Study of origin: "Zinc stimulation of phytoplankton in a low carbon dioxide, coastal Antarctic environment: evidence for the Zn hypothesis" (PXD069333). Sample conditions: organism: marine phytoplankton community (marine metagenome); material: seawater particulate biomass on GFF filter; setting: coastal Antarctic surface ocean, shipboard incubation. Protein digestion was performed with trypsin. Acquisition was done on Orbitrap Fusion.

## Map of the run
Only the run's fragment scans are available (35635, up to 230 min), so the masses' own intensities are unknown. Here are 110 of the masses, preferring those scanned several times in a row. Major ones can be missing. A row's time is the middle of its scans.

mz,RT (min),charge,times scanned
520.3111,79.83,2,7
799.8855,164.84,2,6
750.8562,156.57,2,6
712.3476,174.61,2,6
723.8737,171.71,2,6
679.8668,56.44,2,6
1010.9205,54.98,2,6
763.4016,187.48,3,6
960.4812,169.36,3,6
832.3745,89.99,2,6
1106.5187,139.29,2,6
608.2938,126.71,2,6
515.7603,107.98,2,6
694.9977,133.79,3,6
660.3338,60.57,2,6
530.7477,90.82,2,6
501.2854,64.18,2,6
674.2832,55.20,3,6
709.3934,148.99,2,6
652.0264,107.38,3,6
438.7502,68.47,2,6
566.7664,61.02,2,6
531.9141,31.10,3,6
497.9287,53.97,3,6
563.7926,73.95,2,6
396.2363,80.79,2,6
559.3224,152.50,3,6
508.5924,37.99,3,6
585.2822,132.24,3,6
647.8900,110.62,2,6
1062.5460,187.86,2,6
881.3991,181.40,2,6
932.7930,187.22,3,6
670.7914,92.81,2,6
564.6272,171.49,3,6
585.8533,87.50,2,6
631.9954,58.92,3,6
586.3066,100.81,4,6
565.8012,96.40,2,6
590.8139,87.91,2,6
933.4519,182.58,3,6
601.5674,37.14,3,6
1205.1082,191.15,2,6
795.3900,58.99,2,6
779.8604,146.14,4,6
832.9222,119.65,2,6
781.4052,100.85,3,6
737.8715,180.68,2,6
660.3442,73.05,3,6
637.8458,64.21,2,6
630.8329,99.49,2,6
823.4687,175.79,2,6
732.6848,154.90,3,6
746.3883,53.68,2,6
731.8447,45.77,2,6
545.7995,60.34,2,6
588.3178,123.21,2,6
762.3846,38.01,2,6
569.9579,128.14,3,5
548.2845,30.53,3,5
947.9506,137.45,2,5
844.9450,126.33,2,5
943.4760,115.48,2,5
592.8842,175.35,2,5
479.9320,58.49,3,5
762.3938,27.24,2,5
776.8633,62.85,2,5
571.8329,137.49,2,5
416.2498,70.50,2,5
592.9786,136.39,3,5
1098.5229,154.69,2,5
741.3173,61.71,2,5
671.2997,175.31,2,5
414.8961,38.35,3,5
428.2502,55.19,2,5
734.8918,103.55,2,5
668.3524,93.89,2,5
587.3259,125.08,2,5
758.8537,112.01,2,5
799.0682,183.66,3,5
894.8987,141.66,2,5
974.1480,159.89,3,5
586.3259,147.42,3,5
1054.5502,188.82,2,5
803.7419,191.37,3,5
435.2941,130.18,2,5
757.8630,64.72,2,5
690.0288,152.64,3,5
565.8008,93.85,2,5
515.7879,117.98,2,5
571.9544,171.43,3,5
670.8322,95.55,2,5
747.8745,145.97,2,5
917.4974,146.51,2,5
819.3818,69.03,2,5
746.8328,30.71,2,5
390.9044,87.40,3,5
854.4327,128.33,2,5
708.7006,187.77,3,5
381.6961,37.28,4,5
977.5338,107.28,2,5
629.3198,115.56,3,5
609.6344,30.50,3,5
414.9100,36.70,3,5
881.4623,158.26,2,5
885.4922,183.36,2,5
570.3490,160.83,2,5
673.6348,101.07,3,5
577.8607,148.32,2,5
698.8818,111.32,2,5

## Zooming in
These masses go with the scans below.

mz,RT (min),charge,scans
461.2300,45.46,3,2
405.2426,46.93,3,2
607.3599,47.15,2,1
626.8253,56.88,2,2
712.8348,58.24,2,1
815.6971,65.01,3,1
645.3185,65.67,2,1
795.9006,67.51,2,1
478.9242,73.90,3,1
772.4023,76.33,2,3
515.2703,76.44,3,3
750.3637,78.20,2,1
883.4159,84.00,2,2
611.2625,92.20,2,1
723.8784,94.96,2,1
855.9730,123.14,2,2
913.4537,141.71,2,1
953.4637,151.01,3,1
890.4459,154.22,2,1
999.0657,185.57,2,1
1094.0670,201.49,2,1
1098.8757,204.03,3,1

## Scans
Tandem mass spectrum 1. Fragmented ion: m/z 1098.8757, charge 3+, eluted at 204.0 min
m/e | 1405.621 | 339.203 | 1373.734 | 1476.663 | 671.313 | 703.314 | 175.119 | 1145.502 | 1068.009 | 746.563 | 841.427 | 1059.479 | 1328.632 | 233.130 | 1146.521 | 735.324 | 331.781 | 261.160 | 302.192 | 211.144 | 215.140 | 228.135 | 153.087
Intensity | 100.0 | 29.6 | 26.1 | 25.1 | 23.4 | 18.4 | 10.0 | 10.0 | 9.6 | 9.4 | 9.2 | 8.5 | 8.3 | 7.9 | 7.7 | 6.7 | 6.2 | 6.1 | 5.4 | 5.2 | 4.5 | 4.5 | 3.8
Ions assigned: 153.09 = y2-NH3++, 175.12 = y1, 211.14 = int(PL), 215.14 = int(TI), 228.14 = int(AVG), 261.16 = int(FL), 339.20 = int(PLQ), 671.31 = y5, 703.31 = y12++, 841.43 = y7, 1145.50 = y10, 1405.62 = y12, 1476.66 = y13
Peptide call: FTTIVAATASDAAPLQFLAPYSGC(+57.02)AVGEYFR (confidence 60%)

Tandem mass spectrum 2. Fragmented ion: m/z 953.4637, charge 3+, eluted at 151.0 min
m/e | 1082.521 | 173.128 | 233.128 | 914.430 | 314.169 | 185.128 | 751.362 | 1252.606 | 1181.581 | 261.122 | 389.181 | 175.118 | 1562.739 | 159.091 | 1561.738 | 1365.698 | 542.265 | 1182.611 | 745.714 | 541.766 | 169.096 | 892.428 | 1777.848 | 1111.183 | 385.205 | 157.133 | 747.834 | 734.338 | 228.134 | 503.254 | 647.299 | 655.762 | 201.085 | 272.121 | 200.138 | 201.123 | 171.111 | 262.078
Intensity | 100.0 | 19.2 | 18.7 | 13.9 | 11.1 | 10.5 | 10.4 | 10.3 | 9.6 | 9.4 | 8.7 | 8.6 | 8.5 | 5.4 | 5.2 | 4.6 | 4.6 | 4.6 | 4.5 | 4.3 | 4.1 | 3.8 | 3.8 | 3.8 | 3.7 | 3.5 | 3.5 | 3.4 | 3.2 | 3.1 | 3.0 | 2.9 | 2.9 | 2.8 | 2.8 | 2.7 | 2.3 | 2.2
Ions assigned: 157.13 = a2, 169.10 = int(AP), 171.11 = int(AV), 175.12 = y1, 185.13 = b2, 201.09 = int(AE), 272.12 = int(AEA), 314.17 = b3, 385.21 = b4, 503.25 = y4, 541.77 = y9++, 542.27 = y9++ 13C, 734.34 = y6-NH3, 751.36 = y6, 914.43 = y7, 1082.52 = y9, 1181.58 = y10, 1252.61 = y11, 1365.70 = y12
Peptide call: IAEADQSAPVHDC(+57.02)VLAVPAYFTQAER (confidence 90%)

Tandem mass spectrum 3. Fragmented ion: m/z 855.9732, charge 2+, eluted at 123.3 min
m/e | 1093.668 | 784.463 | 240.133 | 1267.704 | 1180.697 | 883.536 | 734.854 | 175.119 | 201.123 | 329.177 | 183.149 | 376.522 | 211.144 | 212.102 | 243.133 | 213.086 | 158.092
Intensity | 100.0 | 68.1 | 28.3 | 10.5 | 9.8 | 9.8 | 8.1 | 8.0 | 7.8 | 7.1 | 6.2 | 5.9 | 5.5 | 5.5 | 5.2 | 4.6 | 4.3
Ions assigned: 158.09 = y1-NH3, 175.12 = y1, 183.15 = int(PI-CO), 201.12 = int(TV), 211.14 = int(PI), 240.13 = b3-H2O, 329.18 = b4, 784.46 = y7, 883.54 = y8, 1093.67 = y10, 1180.70 = y11
Peptide call: GTVADSSPIVPISAQLR (confidence 90%)

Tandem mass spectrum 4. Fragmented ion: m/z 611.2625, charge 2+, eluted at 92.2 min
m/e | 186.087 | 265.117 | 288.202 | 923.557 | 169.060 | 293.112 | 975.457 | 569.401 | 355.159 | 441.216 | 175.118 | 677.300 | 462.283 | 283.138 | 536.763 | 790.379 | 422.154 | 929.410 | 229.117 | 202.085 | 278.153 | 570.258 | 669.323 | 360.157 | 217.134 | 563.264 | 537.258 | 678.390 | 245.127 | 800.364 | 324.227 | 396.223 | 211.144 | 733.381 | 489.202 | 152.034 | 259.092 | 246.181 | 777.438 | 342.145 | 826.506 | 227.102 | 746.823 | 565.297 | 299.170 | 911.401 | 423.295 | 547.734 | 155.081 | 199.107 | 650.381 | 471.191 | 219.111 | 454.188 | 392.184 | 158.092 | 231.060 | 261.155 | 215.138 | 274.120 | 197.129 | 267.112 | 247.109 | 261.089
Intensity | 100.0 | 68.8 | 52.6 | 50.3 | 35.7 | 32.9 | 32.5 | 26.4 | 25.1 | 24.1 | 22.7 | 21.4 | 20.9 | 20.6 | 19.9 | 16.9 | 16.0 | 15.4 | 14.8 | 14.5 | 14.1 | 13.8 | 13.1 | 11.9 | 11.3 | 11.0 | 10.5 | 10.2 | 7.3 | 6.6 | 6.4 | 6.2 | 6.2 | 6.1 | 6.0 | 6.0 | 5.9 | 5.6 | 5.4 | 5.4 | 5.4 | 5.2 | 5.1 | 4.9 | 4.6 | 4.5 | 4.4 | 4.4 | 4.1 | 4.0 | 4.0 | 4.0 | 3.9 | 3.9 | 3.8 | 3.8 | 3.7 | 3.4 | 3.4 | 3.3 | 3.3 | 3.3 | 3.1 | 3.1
Ions assigned: 265.12 = a2, 278.15 = y2, 293.11 = b2, 342.15 = int(EMV-H2O), 360.16 = int(EMV), 392.18 = int(VEY), 422.15 = b3, 441.22 = y3, 489.20 = int(EEMV), 570.26 = y4, 669.32 = y5, 800.36 = y6, 911.40 = y7-H2O, 929.41 = y7
Peptide call: YEEMVEYMK (confidence 99%)

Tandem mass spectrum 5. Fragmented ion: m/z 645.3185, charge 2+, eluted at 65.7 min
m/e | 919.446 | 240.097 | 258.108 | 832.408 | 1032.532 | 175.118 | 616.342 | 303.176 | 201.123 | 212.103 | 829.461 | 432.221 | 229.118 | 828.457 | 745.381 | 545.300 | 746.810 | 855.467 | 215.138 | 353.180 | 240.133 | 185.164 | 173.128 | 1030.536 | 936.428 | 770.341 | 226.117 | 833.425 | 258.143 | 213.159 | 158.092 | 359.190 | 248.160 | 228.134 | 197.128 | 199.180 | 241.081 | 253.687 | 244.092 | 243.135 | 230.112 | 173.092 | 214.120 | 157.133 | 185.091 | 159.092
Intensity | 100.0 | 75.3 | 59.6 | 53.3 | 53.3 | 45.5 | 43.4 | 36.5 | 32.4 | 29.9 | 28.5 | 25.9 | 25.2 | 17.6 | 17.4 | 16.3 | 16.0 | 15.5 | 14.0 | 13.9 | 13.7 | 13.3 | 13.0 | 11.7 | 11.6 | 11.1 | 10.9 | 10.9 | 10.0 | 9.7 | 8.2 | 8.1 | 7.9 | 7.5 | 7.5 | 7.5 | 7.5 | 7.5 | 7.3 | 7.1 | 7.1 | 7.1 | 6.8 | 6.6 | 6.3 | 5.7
Ions assigned: 158.09 = y1-NH3, 173.13 = int(LS-CO), 175.12 = y1, 201.12 = int(LS), 215.14 = int(IE-CO), 230.11 = a2, 240.10 = b2-H2O, 241.08 = b2-NH3, 243.14 = int(IE), 258.11 = b2, 303.18 = y3, 353.18 = b3-H2O, 432.22 = y4, 545.30 = y5, 616.34 = y6, 745.38 = y7, 832.41 = y8, 919.45 = y9, 1032.53 = y10
Peptide call: EQLSSEAIEAGR (confidence 50%); else EQLSSEALEAGR (confidence 50%)
These differ only by I and L, which have the same mass.

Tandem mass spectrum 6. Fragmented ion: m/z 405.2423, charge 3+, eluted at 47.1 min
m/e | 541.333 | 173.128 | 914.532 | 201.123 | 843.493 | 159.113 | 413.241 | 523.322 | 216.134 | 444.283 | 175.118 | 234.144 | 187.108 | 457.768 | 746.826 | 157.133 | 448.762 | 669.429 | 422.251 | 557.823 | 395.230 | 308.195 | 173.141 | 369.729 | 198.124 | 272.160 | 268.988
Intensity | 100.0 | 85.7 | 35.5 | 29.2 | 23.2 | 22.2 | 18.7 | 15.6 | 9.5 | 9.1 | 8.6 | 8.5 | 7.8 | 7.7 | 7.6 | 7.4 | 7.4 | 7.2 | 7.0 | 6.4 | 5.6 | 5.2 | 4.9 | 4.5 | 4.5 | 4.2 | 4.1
Ions assigned: 159.11 = a2, 173.13 = int(SI-CO), 187.11 = b2, 201.12 = int(SI), 216.13 = y2-H2O, 234.14 = y2, 272.16 = int(SIA), 308.20 = int(PPL), 369.73 = y7-H2O++, 395.23 = int(PPLS), 413.24 = y8-H2O++, 422.25 = y8++, 444.28 = y4, 448.76 = y9-H2O++, 457.77 = y9++, 523.32 = y5-H2O, 541.33 = y5, 557.82 = y11++, 669.43 = y6, 843.49 = y8, 914.53 = y9
Peptide call: VSIASSKPPLSK (confidence 99%)

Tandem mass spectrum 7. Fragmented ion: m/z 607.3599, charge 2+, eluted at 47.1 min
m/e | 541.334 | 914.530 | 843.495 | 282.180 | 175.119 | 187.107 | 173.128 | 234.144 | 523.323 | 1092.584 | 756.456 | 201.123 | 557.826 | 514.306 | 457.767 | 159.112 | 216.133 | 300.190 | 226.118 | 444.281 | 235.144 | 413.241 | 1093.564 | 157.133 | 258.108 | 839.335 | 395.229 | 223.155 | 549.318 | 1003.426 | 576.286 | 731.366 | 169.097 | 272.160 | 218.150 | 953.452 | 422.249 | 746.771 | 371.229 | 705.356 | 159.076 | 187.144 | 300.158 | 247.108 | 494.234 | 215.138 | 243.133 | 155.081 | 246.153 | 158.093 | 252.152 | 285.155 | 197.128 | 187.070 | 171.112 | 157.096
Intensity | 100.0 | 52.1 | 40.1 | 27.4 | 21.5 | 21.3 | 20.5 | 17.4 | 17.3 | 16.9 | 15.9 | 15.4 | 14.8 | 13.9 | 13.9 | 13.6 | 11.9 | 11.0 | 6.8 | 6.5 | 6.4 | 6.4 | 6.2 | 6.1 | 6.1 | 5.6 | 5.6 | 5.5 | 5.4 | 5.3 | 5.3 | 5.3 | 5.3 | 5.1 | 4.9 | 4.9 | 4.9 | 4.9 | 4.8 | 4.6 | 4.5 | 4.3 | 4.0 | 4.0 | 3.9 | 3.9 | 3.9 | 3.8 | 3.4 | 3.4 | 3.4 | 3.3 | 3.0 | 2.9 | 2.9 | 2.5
The same neutral mass as scan 6, at another charge and at about the same time. Recurring here: that scan's y2, y4, y5, y8, y8++, y9, y9++ and y11++.
Ions assigned: 159.08 = int(AS), 159.11 = a2, 169.10 = b2-H2O, 173.13 = int(SI-CO), 187.11 = b2, 201.12 = int(SI), 216.13 = y2-H2O, 234.14 = y2, 272.16 = int(SIA), 282.18 = b3-H2O, 300.19 = b3, 371.23 = b4, 395.23 = int(PPLS), 413.24 = y8-H2O++, 422.25 = y8++, 444.28 = y4, 457.77 = y9++, 514.31 = y10++, 523.32 = y5-H2O, 541.33 = y5, 557.83 = y11++, 756.46 = y7, 843.50 = y8, 914.53 = y9
Peptide call: VSIASSKPPLSK (confidence 99%)

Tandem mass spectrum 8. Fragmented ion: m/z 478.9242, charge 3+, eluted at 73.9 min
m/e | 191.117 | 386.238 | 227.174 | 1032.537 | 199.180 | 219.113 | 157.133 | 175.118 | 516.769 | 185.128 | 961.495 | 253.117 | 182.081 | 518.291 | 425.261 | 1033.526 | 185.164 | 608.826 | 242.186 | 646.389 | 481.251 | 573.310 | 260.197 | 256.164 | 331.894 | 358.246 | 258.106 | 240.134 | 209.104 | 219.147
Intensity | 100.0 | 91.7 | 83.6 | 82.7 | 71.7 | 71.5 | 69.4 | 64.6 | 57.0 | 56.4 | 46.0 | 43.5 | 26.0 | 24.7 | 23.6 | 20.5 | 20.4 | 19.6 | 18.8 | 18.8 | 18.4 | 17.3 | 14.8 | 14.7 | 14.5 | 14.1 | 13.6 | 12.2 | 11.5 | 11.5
Ions assigned: 157.13 = int(AI-CO), 175.12 = y1, 185.13 = int(AI), 191.12 = a2, 219.11 = b2, 256.16 = int(AAI), 258.11 = int(AGE), 481.25 = y8++, 516.77 = y9++, 518.29 = y4, 573.31 = y10++, 608.83 = y11++, 646.39 = y5, 961.50 = y8, 1032.54 = y9
Peptide call: FAAIAGEEKEITR (confidence 99%)

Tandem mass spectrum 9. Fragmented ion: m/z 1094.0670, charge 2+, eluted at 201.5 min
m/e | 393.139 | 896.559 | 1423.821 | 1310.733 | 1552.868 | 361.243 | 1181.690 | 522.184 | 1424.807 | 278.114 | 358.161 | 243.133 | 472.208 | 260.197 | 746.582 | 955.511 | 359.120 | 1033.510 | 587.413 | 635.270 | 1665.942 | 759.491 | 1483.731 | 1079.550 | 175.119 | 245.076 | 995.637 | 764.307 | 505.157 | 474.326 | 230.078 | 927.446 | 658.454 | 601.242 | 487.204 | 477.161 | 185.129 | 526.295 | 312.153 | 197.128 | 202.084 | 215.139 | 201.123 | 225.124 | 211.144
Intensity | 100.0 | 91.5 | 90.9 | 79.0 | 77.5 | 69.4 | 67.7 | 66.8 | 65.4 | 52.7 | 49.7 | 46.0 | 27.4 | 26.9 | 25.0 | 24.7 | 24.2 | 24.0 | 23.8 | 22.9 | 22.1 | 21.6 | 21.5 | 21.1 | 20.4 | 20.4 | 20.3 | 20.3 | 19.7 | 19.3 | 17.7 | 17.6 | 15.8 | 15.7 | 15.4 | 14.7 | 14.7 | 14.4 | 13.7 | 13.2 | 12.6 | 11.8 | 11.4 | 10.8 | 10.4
Ions assigned: 185.13 = int(AL), 197.13 = int(LT-H2O), 202.08 = int(ND-CO), 215.14 = int(LT), 225.12 = int(EL-H2O), 230.08 = int(ND), 243.13 = int(EL), 245.08 = int(DE), 260.20 = y2, 278.11 = b2, 358.16 = int(DEL), 359.12 = int(NDE), 361.24 = y3, 393.14 = b3, 472.21 = int(NDEL), 474.33 = y4, 487.20 = int(DELE), 505.16 = b4-NH3, 522.18 = b4, 587.41 = y5, 635.27 = b5, 658.45 = y6, 759.49 = y7, 764.31 = b6, 896.56 = y8, 955.51 = y17++, 995.64 = y9, 1181.69 = y11, 1310.73 = y12, 1423.82 = y13, 1552.87 = y14, 1665.94 = y15
Peptide call: YNDELELEDAVHTALLTLK (confidence 99%)

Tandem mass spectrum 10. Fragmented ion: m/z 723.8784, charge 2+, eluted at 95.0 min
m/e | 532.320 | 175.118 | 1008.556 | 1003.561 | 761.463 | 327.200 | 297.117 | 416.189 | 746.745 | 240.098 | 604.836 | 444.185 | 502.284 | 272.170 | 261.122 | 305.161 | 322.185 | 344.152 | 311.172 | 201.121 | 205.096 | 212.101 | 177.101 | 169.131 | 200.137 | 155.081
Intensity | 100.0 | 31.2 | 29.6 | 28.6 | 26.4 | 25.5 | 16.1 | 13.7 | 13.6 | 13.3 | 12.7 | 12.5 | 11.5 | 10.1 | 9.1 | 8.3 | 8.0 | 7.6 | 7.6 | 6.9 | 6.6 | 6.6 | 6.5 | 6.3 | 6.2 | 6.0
Ions assigned: 175.12 = y1, 177.10 = int(GF-CO), 205.10 = int(GF), 212.10 = a2, 240.10 = b2, 297.12 = b3, 305.16 = y2-NH3, 322.19 = y2, 327.20 = int(TKP), 344.15 = int(GGQT), 416.19 = a4, 444.19 = b4, 502.28 = y9++, 532.32 = y4, 761.46 = y6, 1003.56 = y9
Peptide call: (-17.03)-QQGFGGQTKPIFR (confidence 99%)

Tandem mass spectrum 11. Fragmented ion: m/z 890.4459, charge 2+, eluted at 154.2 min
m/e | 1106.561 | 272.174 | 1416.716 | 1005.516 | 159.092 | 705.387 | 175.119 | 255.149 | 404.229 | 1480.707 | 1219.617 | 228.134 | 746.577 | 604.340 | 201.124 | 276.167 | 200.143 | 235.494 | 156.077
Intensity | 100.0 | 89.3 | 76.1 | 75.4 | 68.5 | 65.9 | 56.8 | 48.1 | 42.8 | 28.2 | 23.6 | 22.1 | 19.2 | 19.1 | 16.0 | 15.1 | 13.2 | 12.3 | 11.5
Ions assigned: 159.09 = imm. W, 175.12 = y1, 201.12 = int(TV), 228.13 = int(VQ), 272.17 = a2, 276.17 = y2, 404.23 = y3, 604.34 = y5, 705.39 = y6, 1005.52 = y8, 1106.56 = y9, 1416.72 = y13-CH4SO, 1480.71 = y13
Peptide call: WLGGM(+15.99)LTNWTTVQTR (confidence 99%)

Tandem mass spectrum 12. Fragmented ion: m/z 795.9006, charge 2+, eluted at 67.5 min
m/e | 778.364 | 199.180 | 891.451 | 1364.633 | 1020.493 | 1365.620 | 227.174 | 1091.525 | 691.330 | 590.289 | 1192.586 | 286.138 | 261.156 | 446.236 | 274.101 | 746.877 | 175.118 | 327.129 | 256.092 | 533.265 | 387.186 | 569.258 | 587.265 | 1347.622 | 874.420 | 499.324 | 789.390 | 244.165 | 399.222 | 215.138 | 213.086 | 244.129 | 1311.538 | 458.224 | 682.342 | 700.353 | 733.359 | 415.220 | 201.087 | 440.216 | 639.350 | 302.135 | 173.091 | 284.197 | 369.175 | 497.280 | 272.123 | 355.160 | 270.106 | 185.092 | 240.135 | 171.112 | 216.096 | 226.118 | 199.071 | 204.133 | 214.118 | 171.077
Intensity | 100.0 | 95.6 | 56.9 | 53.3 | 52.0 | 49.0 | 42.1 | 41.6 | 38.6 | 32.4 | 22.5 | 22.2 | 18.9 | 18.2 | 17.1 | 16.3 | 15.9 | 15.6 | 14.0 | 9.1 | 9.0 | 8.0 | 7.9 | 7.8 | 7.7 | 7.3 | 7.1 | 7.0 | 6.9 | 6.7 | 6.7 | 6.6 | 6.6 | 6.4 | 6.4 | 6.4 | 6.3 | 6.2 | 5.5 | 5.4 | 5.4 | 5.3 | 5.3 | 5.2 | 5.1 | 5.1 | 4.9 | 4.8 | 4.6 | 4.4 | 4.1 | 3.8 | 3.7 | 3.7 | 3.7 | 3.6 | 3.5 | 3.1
Ions assigned: none
Peptide call: unidentified

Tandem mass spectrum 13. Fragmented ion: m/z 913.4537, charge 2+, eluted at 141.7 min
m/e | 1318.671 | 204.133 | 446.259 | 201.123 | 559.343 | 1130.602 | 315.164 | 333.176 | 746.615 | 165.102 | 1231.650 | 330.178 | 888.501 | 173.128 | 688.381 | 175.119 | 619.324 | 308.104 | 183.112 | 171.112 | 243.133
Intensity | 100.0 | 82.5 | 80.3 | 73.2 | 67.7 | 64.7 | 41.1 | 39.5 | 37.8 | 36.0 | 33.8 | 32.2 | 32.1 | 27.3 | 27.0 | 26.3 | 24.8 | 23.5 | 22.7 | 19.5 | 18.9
Ions assigned: 173.13 = a2, 183.11 = b2-H2O, 201.12 = b2, 204.13 = y2, 243.13 = int(LE), 308.10 = int(FC(+57.02)), 315.16 = y3-H2O, 330.18 = b3-H2O, 333.18 = y3, 446.26 = y4, 559.34 = y5, 688.38 = y6, 888.50 = y8, 1130.60 = y12, 1231.65 = y13, 1318.67 = y14
Peptide call: VTFC(+57.02)STGGGASLELLEGK (confidence 99%)

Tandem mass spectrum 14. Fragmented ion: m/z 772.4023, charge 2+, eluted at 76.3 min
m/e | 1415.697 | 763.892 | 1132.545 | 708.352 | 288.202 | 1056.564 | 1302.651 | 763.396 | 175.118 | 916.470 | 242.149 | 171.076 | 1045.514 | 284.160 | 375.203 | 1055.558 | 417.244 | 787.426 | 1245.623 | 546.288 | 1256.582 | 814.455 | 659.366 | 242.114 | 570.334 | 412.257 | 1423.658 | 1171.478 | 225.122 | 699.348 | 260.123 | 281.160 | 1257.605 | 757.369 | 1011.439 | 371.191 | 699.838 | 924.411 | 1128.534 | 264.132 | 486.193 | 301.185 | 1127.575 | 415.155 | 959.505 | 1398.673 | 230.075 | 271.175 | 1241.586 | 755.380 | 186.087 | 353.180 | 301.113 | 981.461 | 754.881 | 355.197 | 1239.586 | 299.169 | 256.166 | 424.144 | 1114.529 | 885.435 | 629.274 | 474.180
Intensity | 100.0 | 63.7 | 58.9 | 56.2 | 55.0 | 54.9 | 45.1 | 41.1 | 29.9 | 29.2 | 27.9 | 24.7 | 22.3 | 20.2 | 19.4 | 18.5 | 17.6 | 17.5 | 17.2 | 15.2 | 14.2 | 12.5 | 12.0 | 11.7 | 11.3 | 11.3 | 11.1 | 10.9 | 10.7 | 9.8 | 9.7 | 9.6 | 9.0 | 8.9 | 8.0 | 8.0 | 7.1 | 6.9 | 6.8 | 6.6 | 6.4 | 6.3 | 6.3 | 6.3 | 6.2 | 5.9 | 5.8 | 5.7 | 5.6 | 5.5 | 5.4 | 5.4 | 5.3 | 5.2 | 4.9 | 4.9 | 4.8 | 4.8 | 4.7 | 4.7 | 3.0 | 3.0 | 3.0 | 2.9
Ions assigned: 171.08 = int(P(+15.99)G), 175.12 = y1, 225.12 = b2-NH3, 242.15 = b2, 271.18 = a3, 281.16 = b3-H2O, 284.16 = int(P(+15.99)GL), 288.20 = y2, 299.17 = b3, 353.18 = int(EQI-H2O), 371.19 = int(EQI), 412.26 = b4, 417.24 = y3, 474.18 = int(SEEQ), 546.29 = y4, 629.27 = int(P(+15.99)GLSEE), 659.37 = y5, 699.35 = y12-H2O++, 699.84 = y12-NH3++, 708.35 = y12++, 757.37 = b7, 763.40 = p-H2O++, 763.89 = p-NH3++, 787.43 = y6, 885.44 = b8, 916.47 = y7, 1045.51 = y8, 1114.53 = y9-H2O, 1132.55 = y9, 1245.62 = y10, 1302.65 = y11, 1398.67 = y12-NH3, 1415.70 = y12
Peptide call: KP(+15.99)GLSEEQIEEIR (confidence 90%)

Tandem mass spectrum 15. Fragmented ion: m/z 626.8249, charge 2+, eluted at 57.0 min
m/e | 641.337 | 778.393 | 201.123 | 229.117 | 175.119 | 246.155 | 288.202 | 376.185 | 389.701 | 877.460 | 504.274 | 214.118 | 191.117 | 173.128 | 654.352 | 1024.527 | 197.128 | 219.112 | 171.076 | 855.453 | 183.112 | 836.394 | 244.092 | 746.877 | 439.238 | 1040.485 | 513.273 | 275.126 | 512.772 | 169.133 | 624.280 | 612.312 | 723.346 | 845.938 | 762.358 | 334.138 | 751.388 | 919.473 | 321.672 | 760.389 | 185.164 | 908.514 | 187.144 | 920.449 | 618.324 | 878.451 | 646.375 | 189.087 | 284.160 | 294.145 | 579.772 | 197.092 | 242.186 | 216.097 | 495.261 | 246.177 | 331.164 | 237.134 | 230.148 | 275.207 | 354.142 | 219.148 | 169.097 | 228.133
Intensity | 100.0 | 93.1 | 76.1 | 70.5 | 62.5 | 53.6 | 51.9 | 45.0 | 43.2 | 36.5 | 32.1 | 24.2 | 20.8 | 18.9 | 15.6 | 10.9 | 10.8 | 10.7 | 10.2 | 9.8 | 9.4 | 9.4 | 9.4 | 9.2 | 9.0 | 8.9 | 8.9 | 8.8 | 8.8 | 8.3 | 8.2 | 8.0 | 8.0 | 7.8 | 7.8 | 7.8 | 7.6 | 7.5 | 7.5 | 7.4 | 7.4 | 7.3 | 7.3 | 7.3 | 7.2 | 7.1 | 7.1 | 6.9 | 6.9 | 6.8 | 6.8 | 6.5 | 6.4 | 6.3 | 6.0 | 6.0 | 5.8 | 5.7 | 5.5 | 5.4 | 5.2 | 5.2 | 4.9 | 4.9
Ions assigned: none
Peptide call: none found

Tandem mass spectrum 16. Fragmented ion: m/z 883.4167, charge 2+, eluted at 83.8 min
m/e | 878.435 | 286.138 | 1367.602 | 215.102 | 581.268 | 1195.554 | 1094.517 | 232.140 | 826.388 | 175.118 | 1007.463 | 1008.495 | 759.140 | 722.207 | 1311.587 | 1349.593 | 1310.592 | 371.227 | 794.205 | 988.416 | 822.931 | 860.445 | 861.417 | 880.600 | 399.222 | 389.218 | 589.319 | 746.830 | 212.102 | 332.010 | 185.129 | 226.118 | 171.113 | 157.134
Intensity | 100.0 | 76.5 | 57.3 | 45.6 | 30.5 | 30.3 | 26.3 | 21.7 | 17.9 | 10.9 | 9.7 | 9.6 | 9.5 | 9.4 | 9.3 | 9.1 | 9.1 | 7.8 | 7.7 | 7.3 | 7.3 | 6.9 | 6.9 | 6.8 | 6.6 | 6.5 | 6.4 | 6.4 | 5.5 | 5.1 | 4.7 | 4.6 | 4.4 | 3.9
Ions assigned: 157.13 = int(AL-CO), 171.11 = int(LG), 175.12 = y1, 185.13 = int(AL), 215.10 = b2, 232.14 = y2, 286.14 = b3, 371.23 = a4, 399.22 = b4, 581.27 = y5, 878.44 = y8, 1094.52 = y10, 1195.55 = y11, 1310.59 = y12, 1311.59 = y12 13C, 1349.59 = y13-H2O, 1367.60 = y13
Peptide call: VDALGDTSEPTVGYEGR (confidence 99%)

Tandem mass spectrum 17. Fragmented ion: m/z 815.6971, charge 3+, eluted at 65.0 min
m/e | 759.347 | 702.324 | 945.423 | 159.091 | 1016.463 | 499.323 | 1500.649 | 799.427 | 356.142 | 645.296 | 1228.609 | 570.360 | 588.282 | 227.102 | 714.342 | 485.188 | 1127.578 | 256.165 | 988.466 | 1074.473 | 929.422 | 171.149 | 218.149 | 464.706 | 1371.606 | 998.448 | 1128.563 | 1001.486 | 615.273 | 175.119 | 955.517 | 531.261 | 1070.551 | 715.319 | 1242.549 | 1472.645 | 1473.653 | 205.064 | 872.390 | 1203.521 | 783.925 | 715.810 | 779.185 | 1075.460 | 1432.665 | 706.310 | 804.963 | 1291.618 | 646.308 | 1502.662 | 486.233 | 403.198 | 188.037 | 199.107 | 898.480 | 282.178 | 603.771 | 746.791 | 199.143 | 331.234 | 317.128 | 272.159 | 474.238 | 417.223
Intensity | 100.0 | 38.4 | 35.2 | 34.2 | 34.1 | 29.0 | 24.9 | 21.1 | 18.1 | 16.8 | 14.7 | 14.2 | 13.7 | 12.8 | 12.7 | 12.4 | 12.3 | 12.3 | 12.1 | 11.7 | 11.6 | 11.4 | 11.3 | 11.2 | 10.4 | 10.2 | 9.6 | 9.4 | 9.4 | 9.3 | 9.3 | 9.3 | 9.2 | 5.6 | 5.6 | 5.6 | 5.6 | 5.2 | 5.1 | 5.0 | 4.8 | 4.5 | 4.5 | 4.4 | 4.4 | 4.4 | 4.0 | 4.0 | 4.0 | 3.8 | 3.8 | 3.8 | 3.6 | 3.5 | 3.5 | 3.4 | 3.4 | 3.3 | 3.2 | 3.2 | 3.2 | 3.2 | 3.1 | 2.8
Ions assigned: 159.09 = imm. W, 175.12 = y1, 199.11 = int(PE-CO), 227.10 = int(PE), 356.14 = int(PEE), 417.22 = y5, 464.71 = y12-NH3++, 474.24 = y6, 485.19 = int(PEEE), 486.23 = b4, 531.26 = y7, 588.28 = y8, 615.27 = b5, 645.30 = y9, 702.32 = y10, 706.31 = y16-H2O++, 714.34 = b6, 715.32 = y16++, 759.35 = y11, 872.39 = b16++, 929.42 = b9, 945.42 = y12, 988.47 = a10, 998.45 = b10-H2O, 1016.46 = b10, 1074.47 = y13, 1203.52 = y14, 1242.55 = b12, 1371.61 = b13, 1472.65 = a14, 1473.65 = a14 13C, 1500.65 = b14
Peptide call: ERAEEVTGGSPEEEWGGGGGGGGGAR (confidence 99%)
Another precursor seems to contribute: VVGM(+15.99)TGDGVNDAPALAK [z=2] - 199.14 = b2, 218.15 = y2, 256.17 = b3, 331.23 = y3, 403.20 = b4, 499.32 = y5, 570.36 = y6, 799.43 = y8, 955.52 = y10, 1070.55 = y11, 1228.61 = y13, 1432.67 = y15

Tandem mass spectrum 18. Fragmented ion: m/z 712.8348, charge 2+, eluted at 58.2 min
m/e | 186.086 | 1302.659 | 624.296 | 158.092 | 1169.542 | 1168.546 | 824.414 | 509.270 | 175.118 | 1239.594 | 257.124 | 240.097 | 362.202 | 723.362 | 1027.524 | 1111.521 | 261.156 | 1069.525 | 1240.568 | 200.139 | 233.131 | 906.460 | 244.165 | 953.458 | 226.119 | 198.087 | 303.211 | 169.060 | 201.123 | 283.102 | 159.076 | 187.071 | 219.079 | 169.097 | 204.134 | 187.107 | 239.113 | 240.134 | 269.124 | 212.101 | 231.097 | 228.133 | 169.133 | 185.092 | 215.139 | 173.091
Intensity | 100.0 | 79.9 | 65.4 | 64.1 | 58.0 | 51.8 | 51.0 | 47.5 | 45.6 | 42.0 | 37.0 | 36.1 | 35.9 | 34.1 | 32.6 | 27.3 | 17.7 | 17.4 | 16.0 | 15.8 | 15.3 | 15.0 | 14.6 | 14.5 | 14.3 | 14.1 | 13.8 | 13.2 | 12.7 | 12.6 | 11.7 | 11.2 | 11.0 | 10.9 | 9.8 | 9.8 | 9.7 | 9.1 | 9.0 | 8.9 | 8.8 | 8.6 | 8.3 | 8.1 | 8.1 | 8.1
Ions assigned: 158.09 = a2, 159.08 = int(GT), 169.06 = b2-NH3, 186.09 = b2, 187.11 = y2-NH3, 201.12 = int(TV), 204.13 = y2, 231.10 = int(TE), 239.11 = b3-H2O, 240.10 = b3-NH3, 257.12 = b3, 261.16 = y3, 362.20 = y4, 509.27 = y5, 624.30 = y6, 723.36 = y7, 824.41 = y8, 953.46 = y9, 1111.52 = y11, 1168.55 = y12, 1169.54 = y12 13C, 1239.59 = y13
Peptide call: NAAGGTETVDFTGGK (confidence 99%)

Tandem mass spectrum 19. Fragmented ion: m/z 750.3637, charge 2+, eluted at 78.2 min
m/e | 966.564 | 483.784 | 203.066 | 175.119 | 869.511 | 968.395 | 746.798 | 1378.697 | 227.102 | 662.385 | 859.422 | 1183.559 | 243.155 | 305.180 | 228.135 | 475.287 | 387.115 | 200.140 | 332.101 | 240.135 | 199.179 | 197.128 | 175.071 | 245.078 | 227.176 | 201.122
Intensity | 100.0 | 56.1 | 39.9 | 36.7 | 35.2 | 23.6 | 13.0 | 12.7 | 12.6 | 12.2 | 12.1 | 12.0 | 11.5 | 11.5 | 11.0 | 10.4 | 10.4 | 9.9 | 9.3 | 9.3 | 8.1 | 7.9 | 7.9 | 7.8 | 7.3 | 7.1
Ions assigned: 175.07 = a2, 203.07 = b2, 227.10 = int(EP), 245.08 = int(DE), 305.18 = y3, 387.12 = b4-H2O, 475.29 = y5, 483.78 = y10++, 869.51 = y9, 966.56 = y10
Peptide call: SDSDEPPSPLAVASK (confidence 90%)

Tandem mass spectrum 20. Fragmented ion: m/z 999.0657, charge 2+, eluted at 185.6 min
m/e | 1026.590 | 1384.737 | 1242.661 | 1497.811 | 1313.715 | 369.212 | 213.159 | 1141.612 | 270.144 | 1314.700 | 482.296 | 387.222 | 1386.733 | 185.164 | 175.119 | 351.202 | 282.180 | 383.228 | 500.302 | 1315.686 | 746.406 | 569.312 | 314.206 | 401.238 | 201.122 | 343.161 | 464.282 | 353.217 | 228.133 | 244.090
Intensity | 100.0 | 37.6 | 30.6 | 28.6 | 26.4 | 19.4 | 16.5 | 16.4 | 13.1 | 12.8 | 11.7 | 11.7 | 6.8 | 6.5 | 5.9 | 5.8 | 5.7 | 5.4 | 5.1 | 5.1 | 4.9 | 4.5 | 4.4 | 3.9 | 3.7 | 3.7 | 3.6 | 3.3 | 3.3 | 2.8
Ions assigned: 175.12 = y1, 185.16 = a2, 201.12 = int(LS), 213.16 = b2, 282.18 = b3-H2O, 314.21 = int(SII), 369.21 = b4-H2O, 387.22 = b4, 401.24 = int(LSSI), 482.30 = b5-H2O, 500.30 = b5, 1026.59 = y9, 1141.61 = y10, 1242.66 = y11, 1313.72 = y12, 1384.74 = y13, 1497.81 = y14
Peptide call: VLSSIIAATDPSLLAQIER (confidence 99%)

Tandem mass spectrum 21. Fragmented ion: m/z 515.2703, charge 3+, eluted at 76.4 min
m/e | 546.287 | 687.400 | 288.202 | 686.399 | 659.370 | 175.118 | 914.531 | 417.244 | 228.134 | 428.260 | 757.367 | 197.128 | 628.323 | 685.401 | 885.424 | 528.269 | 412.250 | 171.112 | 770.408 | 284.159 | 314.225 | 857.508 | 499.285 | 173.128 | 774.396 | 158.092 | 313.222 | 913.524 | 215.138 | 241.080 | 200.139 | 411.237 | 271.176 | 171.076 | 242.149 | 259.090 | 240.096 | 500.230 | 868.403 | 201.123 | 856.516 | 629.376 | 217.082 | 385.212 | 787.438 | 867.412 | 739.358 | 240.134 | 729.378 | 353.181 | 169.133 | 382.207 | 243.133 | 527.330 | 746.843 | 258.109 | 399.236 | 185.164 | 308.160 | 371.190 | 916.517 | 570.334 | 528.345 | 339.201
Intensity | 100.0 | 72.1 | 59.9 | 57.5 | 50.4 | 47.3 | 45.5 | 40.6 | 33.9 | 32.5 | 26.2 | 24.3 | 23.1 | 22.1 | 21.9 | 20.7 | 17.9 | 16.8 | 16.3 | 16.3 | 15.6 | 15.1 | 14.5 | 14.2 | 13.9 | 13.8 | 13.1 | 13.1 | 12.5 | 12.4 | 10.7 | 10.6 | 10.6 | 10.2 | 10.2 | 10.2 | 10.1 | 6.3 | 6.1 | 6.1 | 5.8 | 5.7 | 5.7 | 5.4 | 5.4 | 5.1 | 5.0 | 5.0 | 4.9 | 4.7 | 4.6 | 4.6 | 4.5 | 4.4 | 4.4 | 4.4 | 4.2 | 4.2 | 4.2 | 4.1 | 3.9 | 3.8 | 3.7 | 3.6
Same neutral mass as scan 14, at another charge and at about the same time. Recurring here: that scan's b4, b7, b8, y1, y2, y3, y4 and y5.
Ions assigned: 158.09 = y1-NH3, 171.08 = int(P(+15.99)G), 171.11 = int(GL), 173.13 = int(LS-CO), 175.12 = y1, 201.12 = int(LS), 215.14 = int(IE-CO), 217.08 = int(SE), 240.10 = int(EQ-H2O), 241.08 = int(EE-H2O), 242.15 = b2, 243.13 = int(IE), 258.11 = int(EQ), 259.09 = int(EE), 271.18 = a3, 284.16 = int(P(+15.99)GL), 288.20 = y2, 353.18 = int(EQI-H2O), 371.19 = int(EQI), 385.21 = y6-H2O++, 399.24 = y3-H2O, 412.25 = b4, 417.24 = y3, 499.29 = b5, 500.23 = int(EEQI), 528.27 = y4-H2O, 546.29 = y4, 628.32 = b6, 659.37 = y5, 729.38 = a7, 739.36 = b7-H2O, 757.37 = b7, 770.41 = y6-NH3, 867.41 = b8-H2O, 868.40 = b8-NH3, 885.42 = b8
Peptide call: KP(+15.99)GLSEEQIEEIR (confidence 75%)

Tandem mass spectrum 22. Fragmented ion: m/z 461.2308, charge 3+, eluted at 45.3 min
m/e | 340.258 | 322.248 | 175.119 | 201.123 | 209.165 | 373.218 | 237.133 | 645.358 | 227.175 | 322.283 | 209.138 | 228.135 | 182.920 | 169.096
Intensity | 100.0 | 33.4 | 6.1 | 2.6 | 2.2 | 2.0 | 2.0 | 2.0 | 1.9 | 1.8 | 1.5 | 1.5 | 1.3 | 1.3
Ions assigned: none
Peptide call: not identified

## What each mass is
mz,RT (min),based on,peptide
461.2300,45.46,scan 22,unassigned
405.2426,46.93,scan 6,VSIASSKPPLSK
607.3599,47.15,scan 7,VSIASSKPPLSK
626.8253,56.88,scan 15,unassigned
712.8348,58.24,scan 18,NAAGGTETVDFTGGK
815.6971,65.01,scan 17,ERAEEVTGGSPEEEWGGGGGGGGGAR
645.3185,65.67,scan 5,EQLSSEAIEAGR (I or L uncertain)
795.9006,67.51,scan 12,unassigned
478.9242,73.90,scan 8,FAAIAGEEKEITR
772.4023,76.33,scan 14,KP(+15.99)GLSEEQIEEIR
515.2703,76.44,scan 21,KP(+15.99)GLSEEQIEEIR (uncertain)
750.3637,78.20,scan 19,SDSDEPPSPLAVASK
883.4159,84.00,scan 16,VDALGDTSEPTVGYEGR
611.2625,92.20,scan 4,YEEMVEYMK
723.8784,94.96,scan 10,(-17.03)-QQGFGGQTKPIFR
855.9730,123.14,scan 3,GTVADSSPIVPISAQLR
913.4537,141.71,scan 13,VTFC(+57.02)STGGGASLELLEGK
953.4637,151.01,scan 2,IAEADQSAPVHDC(+57.02)VLAVPAYFTQAER
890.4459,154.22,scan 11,WLGGM(+15.99)LTNWTTVQTR
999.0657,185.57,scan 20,VLSSIIAATDPSLLAQIER
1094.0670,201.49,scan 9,YNDELELEDAVHTALLTLK
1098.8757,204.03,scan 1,FTTIVAATASDAAPLQFLAPYSGC(+57.02)AVGEYFR (uncertain)